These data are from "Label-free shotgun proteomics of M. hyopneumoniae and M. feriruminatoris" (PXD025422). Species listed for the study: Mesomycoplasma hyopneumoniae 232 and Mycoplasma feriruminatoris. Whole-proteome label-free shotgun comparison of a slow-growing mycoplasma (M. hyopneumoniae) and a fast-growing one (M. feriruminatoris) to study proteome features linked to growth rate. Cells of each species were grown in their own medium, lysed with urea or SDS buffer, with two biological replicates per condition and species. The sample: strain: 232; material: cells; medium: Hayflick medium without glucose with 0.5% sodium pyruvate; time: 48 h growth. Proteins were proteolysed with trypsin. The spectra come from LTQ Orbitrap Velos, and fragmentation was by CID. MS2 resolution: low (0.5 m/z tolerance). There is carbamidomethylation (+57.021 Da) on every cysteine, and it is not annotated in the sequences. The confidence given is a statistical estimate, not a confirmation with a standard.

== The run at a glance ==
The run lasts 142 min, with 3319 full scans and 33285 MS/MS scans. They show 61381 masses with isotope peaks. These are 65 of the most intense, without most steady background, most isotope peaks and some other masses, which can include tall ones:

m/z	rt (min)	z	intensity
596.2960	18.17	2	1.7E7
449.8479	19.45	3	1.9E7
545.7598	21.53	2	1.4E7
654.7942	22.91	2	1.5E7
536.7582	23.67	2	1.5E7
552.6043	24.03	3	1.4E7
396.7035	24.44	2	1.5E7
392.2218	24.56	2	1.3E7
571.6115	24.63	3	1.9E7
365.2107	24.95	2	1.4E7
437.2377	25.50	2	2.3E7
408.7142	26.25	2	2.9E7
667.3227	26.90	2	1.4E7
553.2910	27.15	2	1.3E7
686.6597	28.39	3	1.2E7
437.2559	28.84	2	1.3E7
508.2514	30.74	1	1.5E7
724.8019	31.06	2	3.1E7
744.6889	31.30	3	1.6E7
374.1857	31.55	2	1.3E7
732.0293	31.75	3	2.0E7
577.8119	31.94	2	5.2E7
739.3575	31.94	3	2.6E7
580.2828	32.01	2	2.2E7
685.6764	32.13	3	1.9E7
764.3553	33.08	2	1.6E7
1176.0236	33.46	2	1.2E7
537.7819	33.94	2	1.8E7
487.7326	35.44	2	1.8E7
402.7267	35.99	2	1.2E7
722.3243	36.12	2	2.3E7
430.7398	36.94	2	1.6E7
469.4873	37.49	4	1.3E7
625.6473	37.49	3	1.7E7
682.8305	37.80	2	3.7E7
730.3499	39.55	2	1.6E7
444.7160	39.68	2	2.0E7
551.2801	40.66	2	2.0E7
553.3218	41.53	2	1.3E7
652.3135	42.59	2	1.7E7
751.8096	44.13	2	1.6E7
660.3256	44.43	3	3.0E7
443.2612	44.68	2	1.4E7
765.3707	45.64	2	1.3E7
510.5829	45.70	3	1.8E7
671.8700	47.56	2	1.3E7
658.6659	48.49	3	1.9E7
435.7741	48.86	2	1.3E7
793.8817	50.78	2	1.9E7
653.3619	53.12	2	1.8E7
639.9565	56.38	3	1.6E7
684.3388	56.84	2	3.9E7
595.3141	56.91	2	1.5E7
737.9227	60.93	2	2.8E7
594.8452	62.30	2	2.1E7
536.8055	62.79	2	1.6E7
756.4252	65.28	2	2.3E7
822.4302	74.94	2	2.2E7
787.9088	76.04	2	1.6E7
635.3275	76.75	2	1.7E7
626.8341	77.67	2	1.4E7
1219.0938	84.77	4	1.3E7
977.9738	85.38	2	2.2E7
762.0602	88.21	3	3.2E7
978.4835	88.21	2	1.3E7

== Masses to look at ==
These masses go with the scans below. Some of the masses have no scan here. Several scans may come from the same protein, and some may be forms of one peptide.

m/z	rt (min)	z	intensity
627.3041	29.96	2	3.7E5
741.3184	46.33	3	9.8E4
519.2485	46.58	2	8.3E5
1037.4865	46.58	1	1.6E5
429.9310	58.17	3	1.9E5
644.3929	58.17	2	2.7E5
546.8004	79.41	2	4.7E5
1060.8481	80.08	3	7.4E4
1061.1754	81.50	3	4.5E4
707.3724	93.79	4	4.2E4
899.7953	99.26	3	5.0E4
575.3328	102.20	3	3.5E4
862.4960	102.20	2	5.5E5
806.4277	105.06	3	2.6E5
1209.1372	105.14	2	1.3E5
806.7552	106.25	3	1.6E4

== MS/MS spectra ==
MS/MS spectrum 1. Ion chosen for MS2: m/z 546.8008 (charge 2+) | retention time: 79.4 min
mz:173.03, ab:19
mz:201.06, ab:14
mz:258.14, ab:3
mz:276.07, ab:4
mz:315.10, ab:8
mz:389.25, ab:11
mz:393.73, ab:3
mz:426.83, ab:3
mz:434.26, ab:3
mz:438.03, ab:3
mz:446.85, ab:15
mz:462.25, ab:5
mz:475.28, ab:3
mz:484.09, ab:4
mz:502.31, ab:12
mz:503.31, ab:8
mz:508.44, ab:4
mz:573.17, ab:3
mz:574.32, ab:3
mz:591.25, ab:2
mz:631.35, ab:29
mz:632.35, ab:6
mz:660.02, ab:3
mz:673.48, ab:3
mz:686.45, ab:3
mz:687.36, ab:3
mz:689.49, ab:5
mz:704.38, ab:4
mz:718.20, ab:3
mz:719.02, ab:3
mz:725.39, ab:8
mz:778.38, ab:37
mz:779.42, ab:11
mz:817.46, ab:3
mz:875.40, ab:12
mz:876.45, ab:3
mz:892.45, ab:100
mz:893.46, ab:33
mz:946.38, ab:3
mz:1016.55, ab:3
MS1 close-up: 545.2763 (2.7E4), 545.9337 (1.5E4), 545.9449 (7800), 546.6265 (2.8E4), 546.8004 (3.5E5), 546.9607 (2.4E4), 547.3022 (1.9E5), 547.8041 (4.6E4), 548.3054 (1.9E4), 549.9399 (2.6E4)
Fragment ions:
173.03 → a2
201.06 → b2
258.14 → y2-H2O
276.07 → y2
315.10 → b3
389.25 → y3
434.26 → a4
446.85 → y7++
462.25 → b4
502.31 → y4
573.17 → b5-H2O
591.25 → b5
631.35 → y5
632.35 → y5 13C
686.45 → b6-H2O
704.38 → b6
778.38 → y6
779.42 → y6 13C
817.46 → b7
875.40 → y7-NH3
876.45 → y7-NH3 13C
892.45 → y7
893.46 → y7 13C
946.38 → b8
Best match: SLNFEILEK, very high, 99%
From: Fructose-bisphosphate aldolase (fba, Q602D6, Mesomycoplasma hyopneumoniae)

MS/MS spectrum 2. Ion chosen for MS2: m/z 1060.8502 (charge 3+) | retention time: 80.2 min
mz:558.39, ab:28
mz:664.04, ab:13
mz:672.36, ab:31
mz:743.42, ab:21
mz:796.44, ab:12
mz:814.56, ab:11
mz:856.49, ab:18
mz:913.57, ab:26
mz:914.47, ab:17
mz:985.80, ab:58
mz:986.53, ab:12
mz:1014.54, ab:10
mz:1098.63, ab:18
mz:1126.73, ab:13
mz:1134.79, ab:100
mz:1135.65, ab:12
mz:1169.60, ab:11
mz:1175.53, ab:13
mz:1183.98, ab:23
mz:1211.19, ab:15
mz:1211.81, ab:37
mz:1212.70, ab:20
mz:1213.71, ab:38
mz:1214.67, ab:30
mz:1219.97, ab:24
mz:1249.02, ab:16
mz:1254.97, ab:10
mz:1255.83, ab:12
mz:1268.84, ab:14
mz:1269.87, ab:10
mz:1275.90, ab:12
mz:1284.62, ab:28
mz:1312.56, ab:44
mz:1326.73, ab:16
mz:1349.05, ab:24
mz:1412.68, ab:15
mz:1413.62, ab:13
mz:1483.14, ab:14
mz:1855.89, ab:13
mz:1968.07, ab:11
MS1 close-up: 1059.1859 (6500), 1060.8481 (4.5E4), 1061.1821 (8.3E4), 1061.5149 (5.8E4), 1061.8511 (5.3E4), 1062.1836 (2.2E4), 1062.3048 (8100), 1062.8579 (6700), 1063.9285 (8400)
Fragment ions:
558.39 → y5
664.04 → y13++
672.36 → y6
743.42 → y7
796.44 → b8-H2O
814.56 → b8
856.49 → y8
913.57 → b9
914.47 → b9 13C
985.80 → y20++ or y9
1098.63 → b11 or b23++
1134.79 → y23++
1183.98 → y24++
1211.81 → b12
1212.70 → b12 13C
1213.71 → y12
1214.67 → y12 13C
1219.97 → b25++
1249.02 → y25++
1268.84 → b13
1269.87 → b13 13C
1312.56 → b27++
1326.73 → y13
1349.05 → y27++
1855.89 → y18
1968.07 → b20
Best match: VNATVEAEVGQIGGEEDGVIGNGEIANPENAK, very high, 99%
From: Fructose-bisphosphate aldolase (fba, Q602D6, Mesomycoplasma hyopneumoniae)

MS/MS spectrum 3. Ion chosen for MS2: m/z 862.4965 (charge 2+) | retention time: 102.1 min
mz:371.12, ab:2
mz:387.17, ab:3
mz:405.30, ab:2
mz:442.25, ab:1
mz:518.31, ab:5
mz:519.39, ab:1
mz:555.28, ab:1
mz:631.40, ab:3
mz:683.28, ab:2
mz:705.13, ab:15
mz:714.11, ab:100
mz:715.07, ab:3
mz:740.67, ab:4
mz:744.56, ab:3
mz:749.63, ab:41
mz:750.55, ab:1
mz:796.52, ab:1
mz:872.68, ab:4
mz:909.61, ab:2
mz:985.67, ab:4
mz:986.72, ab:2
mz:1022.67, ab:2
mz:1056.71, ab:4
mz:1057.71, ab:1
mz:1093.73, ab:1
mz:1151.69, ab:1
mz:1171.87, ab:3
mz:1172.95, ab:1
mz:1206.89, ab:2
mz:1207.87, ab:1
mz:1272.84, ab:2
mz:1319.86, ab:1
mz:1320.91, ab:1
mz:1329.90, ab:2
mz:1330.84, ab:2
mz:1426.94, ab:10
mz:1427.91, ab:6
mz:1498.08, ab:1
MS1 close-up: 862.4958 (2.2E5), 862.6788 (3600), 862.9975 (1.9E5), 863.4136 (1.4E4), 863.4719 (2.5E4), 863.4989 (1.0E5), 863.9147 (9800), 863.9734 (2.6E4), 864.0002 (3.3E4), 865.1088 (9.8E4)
Fragment ions:
387.17 → y3-H2O
405.30 → y3
518.31 → y4
519.39 → y4 13C
631.40 → y5
705.13 → y13-H2O++
714.11 → y13++
740.67 → y14-H2O++
744.56 → y6
749.63 → y14++
872.68 → y7
985.67 → y8
986.72 → y8 13C
1056.71 → y9
1057.71 → y9 13C
1093.73 → b11
1171.87 → y10
1172.95 → y10 13C
1272.84 → y11
1319.86 → b13
1320.91 → b13 13C
1426.94 → y13
1427.91 → y13 13C
Best match: LLAPGTDAIQLLIEEK, very high, 99%
From: Fructose-bisphosphate aldolase (fba, Q602D6, Mesomycoplasma hyopneumoniae)

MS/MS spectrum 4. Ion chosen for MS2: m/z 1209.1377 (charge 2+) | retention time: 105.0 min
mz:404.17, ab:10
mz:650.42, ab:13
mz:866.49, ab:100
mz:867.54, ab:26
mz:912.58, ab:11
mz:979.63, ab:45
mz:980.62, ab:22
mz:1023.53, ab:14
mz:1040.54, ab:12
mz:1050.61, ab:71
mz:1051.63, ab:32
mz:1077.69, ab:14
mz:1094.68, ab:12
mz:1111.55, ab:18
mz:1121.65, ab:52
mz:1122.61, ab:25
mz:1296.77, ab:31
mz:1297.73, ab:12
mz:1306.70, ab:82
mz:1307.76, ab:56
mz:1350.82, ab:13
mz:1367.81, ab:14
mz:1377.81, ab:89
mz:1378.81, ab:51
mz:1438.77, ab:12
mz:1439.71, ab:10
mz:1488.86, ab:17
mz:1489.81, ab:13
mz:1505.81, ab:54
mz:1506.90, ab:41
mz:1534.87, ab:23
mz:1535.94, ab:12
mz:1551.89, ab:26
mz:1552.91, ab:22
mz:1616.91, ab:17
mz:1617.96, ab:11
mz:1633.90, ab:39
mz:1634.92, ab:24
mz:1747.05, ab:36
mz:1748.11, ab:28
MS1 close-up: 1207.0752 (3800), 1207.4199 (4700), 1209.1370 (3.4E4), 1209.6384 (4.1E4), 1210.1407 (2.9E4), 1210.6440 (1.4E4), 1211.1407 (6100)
Fragment ions:
404.17 → y4
650.42 → y6
866.49 → y8
867.54 → y8 13C
912.58 → b8
979.63 → y9
980.62 → y9 13C
1023.53 → b9-NH3
1040.54 → b9
1050.61 → y10
1051.63 → y10 13C
1094.68 → b10-NH3
1111.55 → b10
1121.65 → y11
1122.61 → y11 13C
1296.77 → b12
1297.73 → b12 13C
1306.70 → y13
1307.76 → y13 13C
1367.81 → b13
1377.81 → y14
1378.81 → y14 13C
1438.77 → b14
1439.71 → b14 13C
1488.86 → y15-NH3
1489.81 → y15-NH3 13C
1505.81 → y15
1506.90 → y15 13C
1534.87 → b15-NH3
1535.94 → b15-NH3 13C
1551.89 → b15
1552.91 → b15 13C
1616.91 → y16-NH3
1617.96 → y16-NH3 13C
1633.90 → y16
1634.92 → y16 13C
1747.05 → y17
1748.11 → y17 13C
Best match: INVNTELQQANAAAISEFVLSGK, very high, 99%
From: Fructose-bisphosphate aldolase (fba, Q602D6, Mesomycoplasma hyopneumoniae)

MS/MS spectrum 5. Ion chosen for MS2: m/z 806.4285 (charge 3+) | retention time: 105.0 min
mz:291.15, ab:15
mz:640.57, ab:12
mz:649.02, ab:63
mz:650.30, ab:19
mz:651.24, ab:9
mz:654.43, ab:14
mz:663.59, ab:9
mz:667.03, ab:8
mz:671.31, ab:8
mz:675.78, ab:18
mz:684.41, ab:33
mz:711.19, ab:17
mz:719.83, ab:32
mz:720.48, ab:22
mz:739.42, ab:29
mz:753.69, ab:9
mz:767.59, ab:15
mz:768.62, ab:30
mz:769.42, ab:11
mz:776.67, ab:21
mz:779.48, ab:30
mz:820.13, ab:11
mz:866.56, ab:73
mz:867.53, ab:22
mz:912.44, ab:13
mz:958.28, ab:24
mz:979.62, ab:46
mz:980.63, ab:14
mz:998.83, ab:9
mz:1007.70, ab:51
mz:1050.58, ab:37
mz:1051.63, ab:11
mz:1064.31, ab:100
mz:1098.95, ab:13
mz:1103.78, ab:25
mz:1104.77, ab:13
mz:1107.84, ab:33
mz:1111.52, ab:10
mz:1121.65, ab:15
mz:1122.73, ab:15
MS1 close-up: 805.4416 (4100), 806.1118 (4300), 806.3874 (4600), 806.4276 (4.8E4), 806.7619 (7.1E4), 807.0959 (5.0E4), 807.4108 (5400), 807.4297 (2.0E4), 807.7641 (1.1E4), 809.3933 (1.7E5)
Same neutral mass as scan 4, at another charge and at about the same time. Recurring here: that scan's b8, b10, y6, y8, y9, y10 and y11.
Fragment ions:
291.15 → y3
649.02 → b12++
650.30 → y6
651.24 → y6 13C
671.31 → b6
684.41 → b13++
719.83 → b14++
753.69 → y15++
767.59 → b15-H2O++
776.67 → b15++
779.48 → y7
820.13 → b16++
866.56 → y8
867.53 → y8 13C
912.44 → b8
958.28 → b18++
979.62 → y9
980.63 → y9 13C
1007.70 → b19++
1050.58 → y10
1051.63 → y10 13C
1064.31 → b20++
1107.84 → b21++
1111.52 → b10
1121.65 → y11
Best match: INVNTELQQANAAAISEFVLSGK, high, 90%
From: Fructose-bisphosphate aldolase (fba, Q602D6, Mesomycoplasma hyopneumoniae)

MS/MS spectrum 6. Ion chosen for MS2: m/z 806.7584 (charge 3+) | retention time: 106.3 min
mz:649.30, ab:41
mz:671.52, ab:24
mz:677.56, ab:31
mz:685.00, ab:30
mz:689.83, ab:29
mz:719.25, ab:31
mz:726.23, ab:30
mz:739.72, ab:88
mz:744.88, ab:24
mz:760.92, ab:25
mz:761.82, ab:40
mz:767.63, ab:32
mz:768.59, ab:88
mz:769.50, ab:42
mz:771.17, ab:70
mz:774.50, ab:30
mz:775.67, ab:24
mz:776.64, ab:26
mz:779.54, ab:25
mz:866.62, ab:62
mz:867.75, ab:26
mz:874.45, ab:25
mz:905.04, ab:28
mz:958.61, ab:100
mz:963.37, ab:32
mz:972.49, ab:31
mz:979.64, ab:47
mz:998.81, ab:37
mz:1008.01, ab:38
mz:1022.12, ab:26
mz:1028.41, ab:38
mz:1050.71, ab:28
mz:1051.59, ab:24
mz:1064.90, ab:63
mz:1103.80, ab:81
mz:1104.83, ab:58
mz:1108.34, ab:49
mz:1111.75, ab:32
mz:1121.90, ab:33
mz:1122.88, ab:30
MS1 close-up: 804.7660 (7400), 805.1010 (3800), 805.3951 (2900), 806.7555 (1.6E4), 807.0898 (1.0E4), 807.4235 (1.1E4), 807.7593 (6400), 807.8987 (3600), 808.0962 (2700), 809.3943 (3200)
Against scan 5, the neutral mass is about 0.99 Da heavier. Recurring here: that scan's b18++, b19++, b21++, y7, y8, y9, y10 and y11.
Fragment ions:
671.52 → b6
685.00 → b13++
689.83 → y14++
779.54 → y7
866.62 → y8
867.75 → y8 13C
874.45 → y17++
958.61 → b18++
979.64 → y9
1008.01 → b19++
1050.71 → y10
1064.90 → b20++
1108.34 → b21++
1111.75 → b10
1121.90 → y11
1122.88 → y11 13C
Best match: INVNTELQQAN(deam)AAAISEFVLSGK, low, 55% / INVNTELQQ(deam)ANAAAISEFVLSGK, very low, 10% / INVNTELQ(deam)QANAAAISEFVLSGK, very low, 10% / IN(deam)VNTELQQANAAAISEFVLSGK, very low, 5%
The fragments leave the site open.
From: Fructose-bisphosphate aldolase (fba, Q602D6, Mesomycoplasma hyopneumoniae), if the peptide is right

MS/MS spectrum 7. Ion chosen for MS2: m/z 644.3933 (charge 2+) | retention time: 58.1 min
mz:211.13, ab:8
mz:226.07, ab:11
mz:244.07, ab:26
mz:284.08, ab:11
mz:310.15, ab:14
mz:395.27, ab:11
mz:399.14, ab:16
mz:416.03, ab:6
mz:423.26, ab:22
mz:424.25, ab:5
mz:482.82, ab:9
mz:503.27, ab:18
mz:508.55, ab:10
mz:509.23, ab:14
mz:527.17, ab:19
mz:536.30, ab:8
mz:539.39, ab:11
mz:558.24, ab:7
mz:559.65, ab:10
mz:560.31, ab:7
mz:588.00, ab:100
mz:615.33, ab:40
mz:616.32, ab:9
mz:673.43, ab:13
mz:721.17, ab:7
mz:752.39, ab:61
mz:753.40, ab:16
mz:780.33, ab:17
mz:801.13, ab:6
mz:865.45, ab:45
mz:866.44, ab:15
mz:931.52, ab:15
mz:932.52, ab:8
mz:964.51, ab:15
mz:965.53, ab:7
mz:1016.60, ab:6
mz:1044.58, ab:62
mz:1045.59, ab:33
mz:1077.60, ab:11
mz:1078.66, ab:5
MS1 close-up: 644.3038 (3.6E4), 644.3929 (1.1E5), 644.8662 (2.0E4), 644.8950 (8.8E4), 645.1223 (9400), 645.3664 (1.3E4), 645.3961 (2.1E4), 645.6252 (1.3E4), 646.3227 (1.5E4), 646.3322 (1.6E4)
Fragment ions:
211.13 → b2
226.07 → y2-H2O
244.07 → y2
395.27 → a4
423.26 → b4
482.82 → y10++
536.30 → b5
539.39 → y11++
558.24 → y6
588.00 → y12++
615.33 → y7
616.32 → y7 13C
673.43 → b6
752.39 → y8
753.40 → y8 13C
865.45 → y9
866.44 → y9 13C
931.52 → b10
932.52 → b10 13C
964.51 → y10
965.53 → y10 13C
1016.60 → a11
1044.58 → b11
1045.59 → b11 13C
1077.60 → y11
1078.66 → y11 13C
Best match: IPLVLHGGSGIPK, very high, 99%
From: Fructose-bisphosphate aldolase (fba, Q602D6, Mesomycoplasma hyopneumoniae)

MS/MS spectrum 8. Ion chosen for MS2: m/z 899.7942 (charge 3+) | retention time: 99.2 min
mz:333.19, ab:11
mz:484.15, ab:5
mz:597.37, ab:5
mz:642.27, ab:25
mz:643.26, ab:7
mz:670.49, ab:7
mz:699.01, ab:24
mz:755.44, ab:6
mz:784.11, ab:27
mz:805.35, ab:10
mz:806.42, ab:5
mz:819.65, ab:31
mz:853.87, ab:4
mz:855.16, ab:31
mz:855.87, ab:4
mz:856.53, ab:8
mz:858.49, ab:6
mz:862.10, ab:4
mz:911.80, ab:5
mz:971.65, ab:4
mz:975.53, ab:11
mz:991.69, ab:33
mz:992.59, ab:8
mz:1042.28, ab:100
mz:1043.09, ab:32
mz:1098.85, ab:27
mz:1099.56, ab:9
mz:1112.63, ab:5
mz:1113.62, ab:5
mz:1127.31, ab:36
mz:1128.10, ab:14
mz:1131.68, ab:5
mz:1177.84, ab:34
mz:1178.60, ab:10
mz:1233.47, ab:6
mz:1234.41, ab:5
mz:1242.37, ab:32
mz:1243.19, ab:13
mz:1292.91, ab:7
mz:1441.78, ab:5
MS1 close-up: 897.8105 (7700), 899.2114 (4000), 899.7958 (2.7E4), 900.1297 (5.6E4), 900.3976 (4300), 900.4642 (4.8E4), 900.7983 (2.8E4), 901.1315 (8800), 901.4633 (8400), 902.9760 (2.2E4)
Fragment ions:
333.19 → y2
484.15 → b5-H2O
597.37 → b6-H2O
642.27 → y5
643.26 → y5 13C
670.49 → y11++
699.01 → y12++
755.44 → y13++
784.11 → y14++
805.35 → y6
806.42 → y6 13C
819.65 → y15++
855.16 → y16++
858.49 → b8-H2O
911.80 → y17++
975.53 → y8
991.69 → y18++
1042.28 → y19++
1098.85 → y20++
1112.63 → y9
1127.31 → y21++
1131.68 → b11
1177.84 → y22++
1242.37 → y23++
1292.91 → y24++
Best match: ITETGITCLAAGIGNIHGIYPPDWK, low, 50% / LTETGITCLAAGIGNIHGIYPPDWK, low, 50%
These differ only by I and L, which have the same mass.
From: Fructose-bisphosphate aldolase (fba, Q602D6, Mesomycoplasma hyopneumoniae)

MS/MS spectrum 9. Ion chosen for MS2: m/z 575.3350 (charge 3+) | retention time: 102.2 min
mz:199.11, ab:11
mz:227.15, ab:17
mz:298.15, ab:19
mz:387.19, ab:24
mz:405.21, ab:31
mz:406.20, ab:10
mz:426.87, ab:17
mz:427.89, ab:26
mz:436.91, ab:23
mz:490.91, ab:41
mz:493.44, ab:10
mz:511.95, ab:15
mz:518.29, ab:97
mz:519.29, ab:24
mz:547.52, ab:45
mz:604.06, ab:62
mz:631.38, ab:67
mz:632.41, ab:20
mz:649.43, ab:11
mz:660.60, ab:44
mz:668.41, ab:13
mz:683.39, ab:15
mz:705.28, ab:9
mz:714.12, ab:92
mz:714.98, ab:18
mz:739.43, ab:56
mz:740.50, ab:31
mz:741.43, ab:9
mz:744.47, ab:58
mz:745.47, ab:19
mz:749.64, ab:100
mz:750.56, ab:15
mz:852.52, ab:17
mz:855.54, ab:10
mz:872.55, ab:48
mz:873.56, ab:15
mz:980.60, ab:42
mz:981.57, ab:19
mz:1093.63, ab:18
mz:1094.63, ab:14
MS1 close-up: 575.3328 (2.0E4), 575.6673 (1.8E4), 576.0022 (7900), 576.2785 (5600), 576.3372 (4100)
The same neutral mass as scan 3, at another charge and at about the same time. Recurring here: that scan's b11, y3, y4, y5, y6, y7, y13++ and y14++.
Fragment ions:
199.11 → a2
227.15 → b2
298.15 → b3
387.19 → y3-H2O
405.21 → y3
406.20 → y3 13C
426.87 → b9++
436.91 → y7++
490.91 → b10++
493.44 → y8++
518.29 → y4
519.29 → y4 13C
547.52 → b11++
604.06 → b12++
631.38 → y5
632.41 → y5 13C
660.60 → b13++
668.41 → b7
714.12 → y13++
739.43 → b8
740.50 → b8 13C
744.47 → y6
745.47 → y6 13C
749.64 → y14++
852.52 → b9
855.54 → y7-NH3
872.55 → y7
873.56 → y7 13C
980.60 → b10
981.57 → b10 13C
1093.63 → b11
1094.63 → b11 13C
Best match: LLAPGTDAIQLLIEEK, very high, 99%
From: Fructose-bisphosphate aldolase (fba, Q602D6, Mesomycoplasma hyopneumoniae)

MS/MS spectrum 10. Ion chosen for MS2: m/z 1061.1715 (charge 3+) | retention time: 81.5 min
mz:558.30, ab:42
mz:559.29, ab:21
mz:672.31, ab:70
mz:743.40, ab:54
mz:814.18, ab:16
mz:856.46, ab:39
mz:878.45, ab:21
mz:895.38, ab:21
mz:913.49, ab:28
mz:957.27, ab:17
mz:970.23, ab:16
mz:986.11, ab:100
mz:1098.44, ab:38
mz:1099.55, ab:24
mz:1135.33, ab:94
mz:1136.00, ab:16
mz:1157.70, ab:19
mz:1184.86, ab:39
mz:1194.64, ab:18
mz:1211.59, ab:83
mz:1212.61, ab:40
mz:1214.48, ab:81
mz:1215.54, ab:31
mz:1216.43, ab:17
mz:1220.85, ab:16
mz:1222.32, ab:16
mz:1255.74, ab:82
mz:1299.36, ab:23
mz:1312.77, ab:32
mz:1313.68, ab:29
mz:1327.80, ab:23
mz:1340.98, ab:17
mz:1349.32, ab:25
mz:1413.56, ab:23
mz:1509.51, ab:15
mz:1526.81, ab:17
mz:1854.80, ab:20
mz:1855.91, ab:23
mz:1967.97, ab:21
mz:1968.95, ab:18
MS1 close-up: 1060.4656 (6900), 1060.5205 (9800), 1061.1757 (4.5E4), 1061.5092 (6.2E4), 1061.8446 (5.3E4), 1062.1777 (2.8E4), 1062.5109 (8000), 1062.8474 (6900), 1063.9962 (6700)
Fragment ions:
558.30 → y5
559.29 → y5 13C
814.18 → b8
878.45 → b18++
895.38 → b9-H2O
913.49 → b9
957.27 → y19++
970.23 → b10
986.11 → y20++
1098.44 → b11 or b23++
1135.33 → y23++
1157.70 → y11
1184.86 → y24++
1194.64 → b12-NH3
1211.59 → b12
1212.61 → b12 13C
1214.48 → y12
1215.54 → y12 13C
1312.77 → b27++
1327.80 → y13
1349.32 → y27++
1509.51 → b31-H2O++
1854.80 → b19
1855.91 → b19 13C
1967.97 → b20
1968.95 → b20 13C
Best match: VNATVEAEVGQIGGEEDGVIGNGEIADPENAK, high, 90%
From: Fructose-bisphosphate aldolase (fba, Q602D6, Mesomycoplasma hyopneumoniae) (or a close relative)

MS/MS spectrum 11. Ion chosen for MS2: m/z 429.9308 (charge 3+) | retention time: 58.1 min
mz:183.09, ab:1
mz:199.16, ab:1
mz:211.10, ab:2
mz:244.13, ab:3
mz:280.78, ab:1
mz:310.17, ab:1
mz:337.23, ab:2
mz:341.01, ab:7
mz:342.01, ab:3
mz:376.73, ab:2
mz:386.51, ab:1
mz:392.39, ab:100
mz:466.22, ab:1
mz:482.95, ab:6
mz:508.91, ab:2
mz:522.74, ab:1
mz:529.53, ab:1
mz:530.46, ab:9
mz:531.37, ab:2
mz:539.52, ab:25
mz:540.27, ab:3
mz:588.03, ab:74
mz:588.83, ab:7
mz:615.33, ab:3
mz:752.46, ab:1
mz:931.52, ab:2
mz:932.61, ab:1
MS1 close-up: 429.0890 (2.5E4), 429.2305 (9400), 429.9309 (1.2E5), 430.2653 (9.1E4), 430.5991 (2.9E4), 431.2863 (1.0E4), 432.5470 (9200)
The same neutral mass as scan 7, at another charge and at about the same time. Recurring here: scan 7's b10, y2, y7, y8, y10++, y11++ and y12++.
Fragment ions:
244.13 → y2
337.23 → b6++
376.73 → y8++
392.39 → y12+++
482.95 → y10++
530.46 → y11-H2O++
539.52 → y11++
540.27 → y6-H2O
588.03 → y12++
615.33 → y7
752.46 → y8
931.52 → b10
932.61 → b10 13C
Best match: IPLVLHGGSGIPK, very high, 99%
From: Fructose-bisphosphate aldolase (fba, Q602D6, Mesomycoplasma hyopneumoniae)

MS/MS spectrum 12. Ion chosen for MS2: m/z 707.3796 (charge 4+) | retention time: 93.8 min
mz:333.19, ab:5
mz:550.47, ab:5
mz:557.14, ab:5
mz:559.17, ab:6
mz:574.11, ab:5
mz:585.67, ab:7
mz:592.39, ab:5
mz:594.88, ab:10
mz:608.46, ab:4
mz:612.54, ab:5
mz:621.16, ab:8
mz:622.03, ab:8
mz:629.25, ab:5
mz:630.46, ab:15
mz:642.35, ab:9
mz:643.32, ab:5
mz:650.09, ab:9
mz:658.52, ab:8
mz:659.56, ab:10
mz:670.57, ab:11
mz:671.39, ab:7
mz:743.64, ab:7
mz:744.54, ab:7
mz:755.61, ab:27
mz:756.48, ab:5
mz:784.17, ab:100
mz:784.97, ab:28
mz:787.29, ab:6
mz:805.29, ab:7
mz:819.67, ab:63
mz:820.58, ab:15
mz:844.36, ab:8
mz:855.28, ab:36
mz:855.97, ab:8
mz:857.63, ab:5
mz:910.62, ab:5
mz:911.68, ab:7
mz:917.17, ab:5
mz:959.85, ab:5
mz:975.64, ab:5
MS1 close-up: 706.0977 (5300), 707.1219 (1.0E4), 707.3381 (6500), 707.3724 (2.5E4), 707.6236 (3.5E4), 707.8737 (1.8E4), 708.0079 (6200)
Fragment ions:
333.19 → y2
594.88 → b11++
630.46 → b6 or b12++
642.35 → y5
643.32 → y5 13C
650.09 → b13-H2O++
670.57 → y11++
755.61 → y13++
784.17 → y14++
805.29 → y6
819.67 → y15++
844.36 → b8
855.28 → y16++
857.63 → b17++
911.68 → y17++
975.64 → y8
Best match: KITETGITCLAAGIGNIHGIYPPDWK at M+1, low, 45% / KLTETGITCLAAGIGNIHGIYPPDWK at M+1, low, 45%
These differ only by I and L, which have the same mass.
From: Fructose-bisphosphate aldolase (fba, Q602D6, Mesomycoplasma hyopneumoniae)

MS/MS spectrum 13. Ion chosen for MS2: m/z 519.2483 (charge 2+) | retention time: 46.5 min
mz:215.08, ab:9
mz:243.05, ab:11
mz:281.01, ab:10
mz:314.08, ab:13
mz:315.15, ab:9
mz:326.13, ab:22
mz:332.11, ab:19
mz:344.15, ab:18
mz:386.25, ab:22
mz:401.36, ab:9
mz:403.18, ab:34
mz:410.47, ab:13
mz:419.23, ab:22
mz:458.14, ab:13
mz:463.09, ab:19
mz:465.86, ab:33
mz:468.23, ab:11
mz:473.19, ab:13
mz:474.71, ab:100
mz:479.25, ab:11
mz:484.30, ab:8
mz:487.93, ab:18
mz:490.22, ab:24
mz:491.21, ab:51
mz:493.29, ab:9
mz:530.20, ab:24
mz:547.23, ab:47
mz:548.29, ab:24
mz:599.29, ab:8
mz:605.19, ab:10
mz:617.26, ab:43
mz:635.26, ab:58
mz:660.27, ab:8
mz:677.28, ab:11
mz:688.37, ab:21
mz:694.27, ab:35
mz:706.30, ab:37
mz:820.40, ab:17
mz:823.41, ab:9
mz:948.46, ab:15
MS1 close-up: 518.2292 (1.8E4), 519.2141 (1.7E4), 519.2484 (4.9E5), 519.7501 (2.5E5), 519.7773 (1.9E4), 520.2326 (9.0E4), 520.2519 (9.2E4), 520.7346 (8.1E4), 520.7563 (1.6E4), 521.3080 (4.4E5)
Fragment ions:
215.08 → b2
314.08 → y3-H2O
326.13 → b3-H2O
332.11 → y3
344.15 → b3
403.18 → y4
473.19 → b4-H2O or y5-NH3
490.22 → y5
491.21 → b4
530.20 → b5-H2O or y6-NH3
547.23 → y6
617.26 → b6-H2O
635.26 → b6
677.28 → y7-NH3
688.37 → b7-H2O
694.27 → y7
706.30 → b7
820.40 → b8
823.41 → y8
948.46 → b9
Best match: ITEFGSANQA, very high, 99%
From: Fructose-bisphosphate aldolase (fba, Q602D6, Mesomycoplasma hyopneumoniae)

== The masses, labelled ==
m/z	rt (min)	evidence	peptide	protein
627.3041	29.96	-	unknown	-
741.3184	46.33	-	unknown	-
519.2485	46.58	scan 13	ITEFGSANQA	fba
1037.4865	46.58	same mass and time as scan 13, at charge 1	ITEFGSANQA	fba
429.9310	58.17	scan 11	IPLVLHGGSGIPK	fba
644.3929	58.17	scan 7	IPLVLHGGSGIPK	fba
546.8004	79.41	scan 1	SLNFEILEK	fba
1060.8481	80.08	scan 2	VNATVEAEVGQIGGEEDGVIGNGEIANPENAK	fba
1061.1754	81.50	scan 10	VNATVEAEVGQIGGEEDGVIGNGEIADPENAK	fba (or a close relative)
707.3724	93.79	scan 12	KITETGITCLAAGIGNIHGIYPPDWK at M+1 (I or L uncertain)	fba
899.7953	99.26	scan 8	ITETGITCLAAGIGNIHGIYPPDWK (I or L uncertain)	fba
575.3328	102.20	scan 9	LLAPGTDAIQLLIEEK	fba
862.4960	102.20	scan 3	LLAPGTDAIQLLIEEK	fba
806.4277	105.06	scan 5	INVNTELQQANAAAISEFVLSGK	fba
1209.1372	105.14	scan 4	INVNTELQQANAAAISEFVLSGK	fba
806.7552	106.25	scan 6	INVNTELQQAN(deam)AAAISEFVLSGK (uncertain)	fba, if the peptide is right

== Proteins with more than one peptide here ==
- Scans 1, 2, 3, 4, 5, 7, 8, 9, 10, 11, 12 and 13: 9 peptides of Fructose-bisphosphate aldolase (fba, Q602D6, Mesomycoplasma hyopneumoniae). These scans cover residues 129-195, 202-214, 228-250 and 262-287 of its 287 residues. 1 of the peptides could also come from a close relative. Scan 6 may belong here too.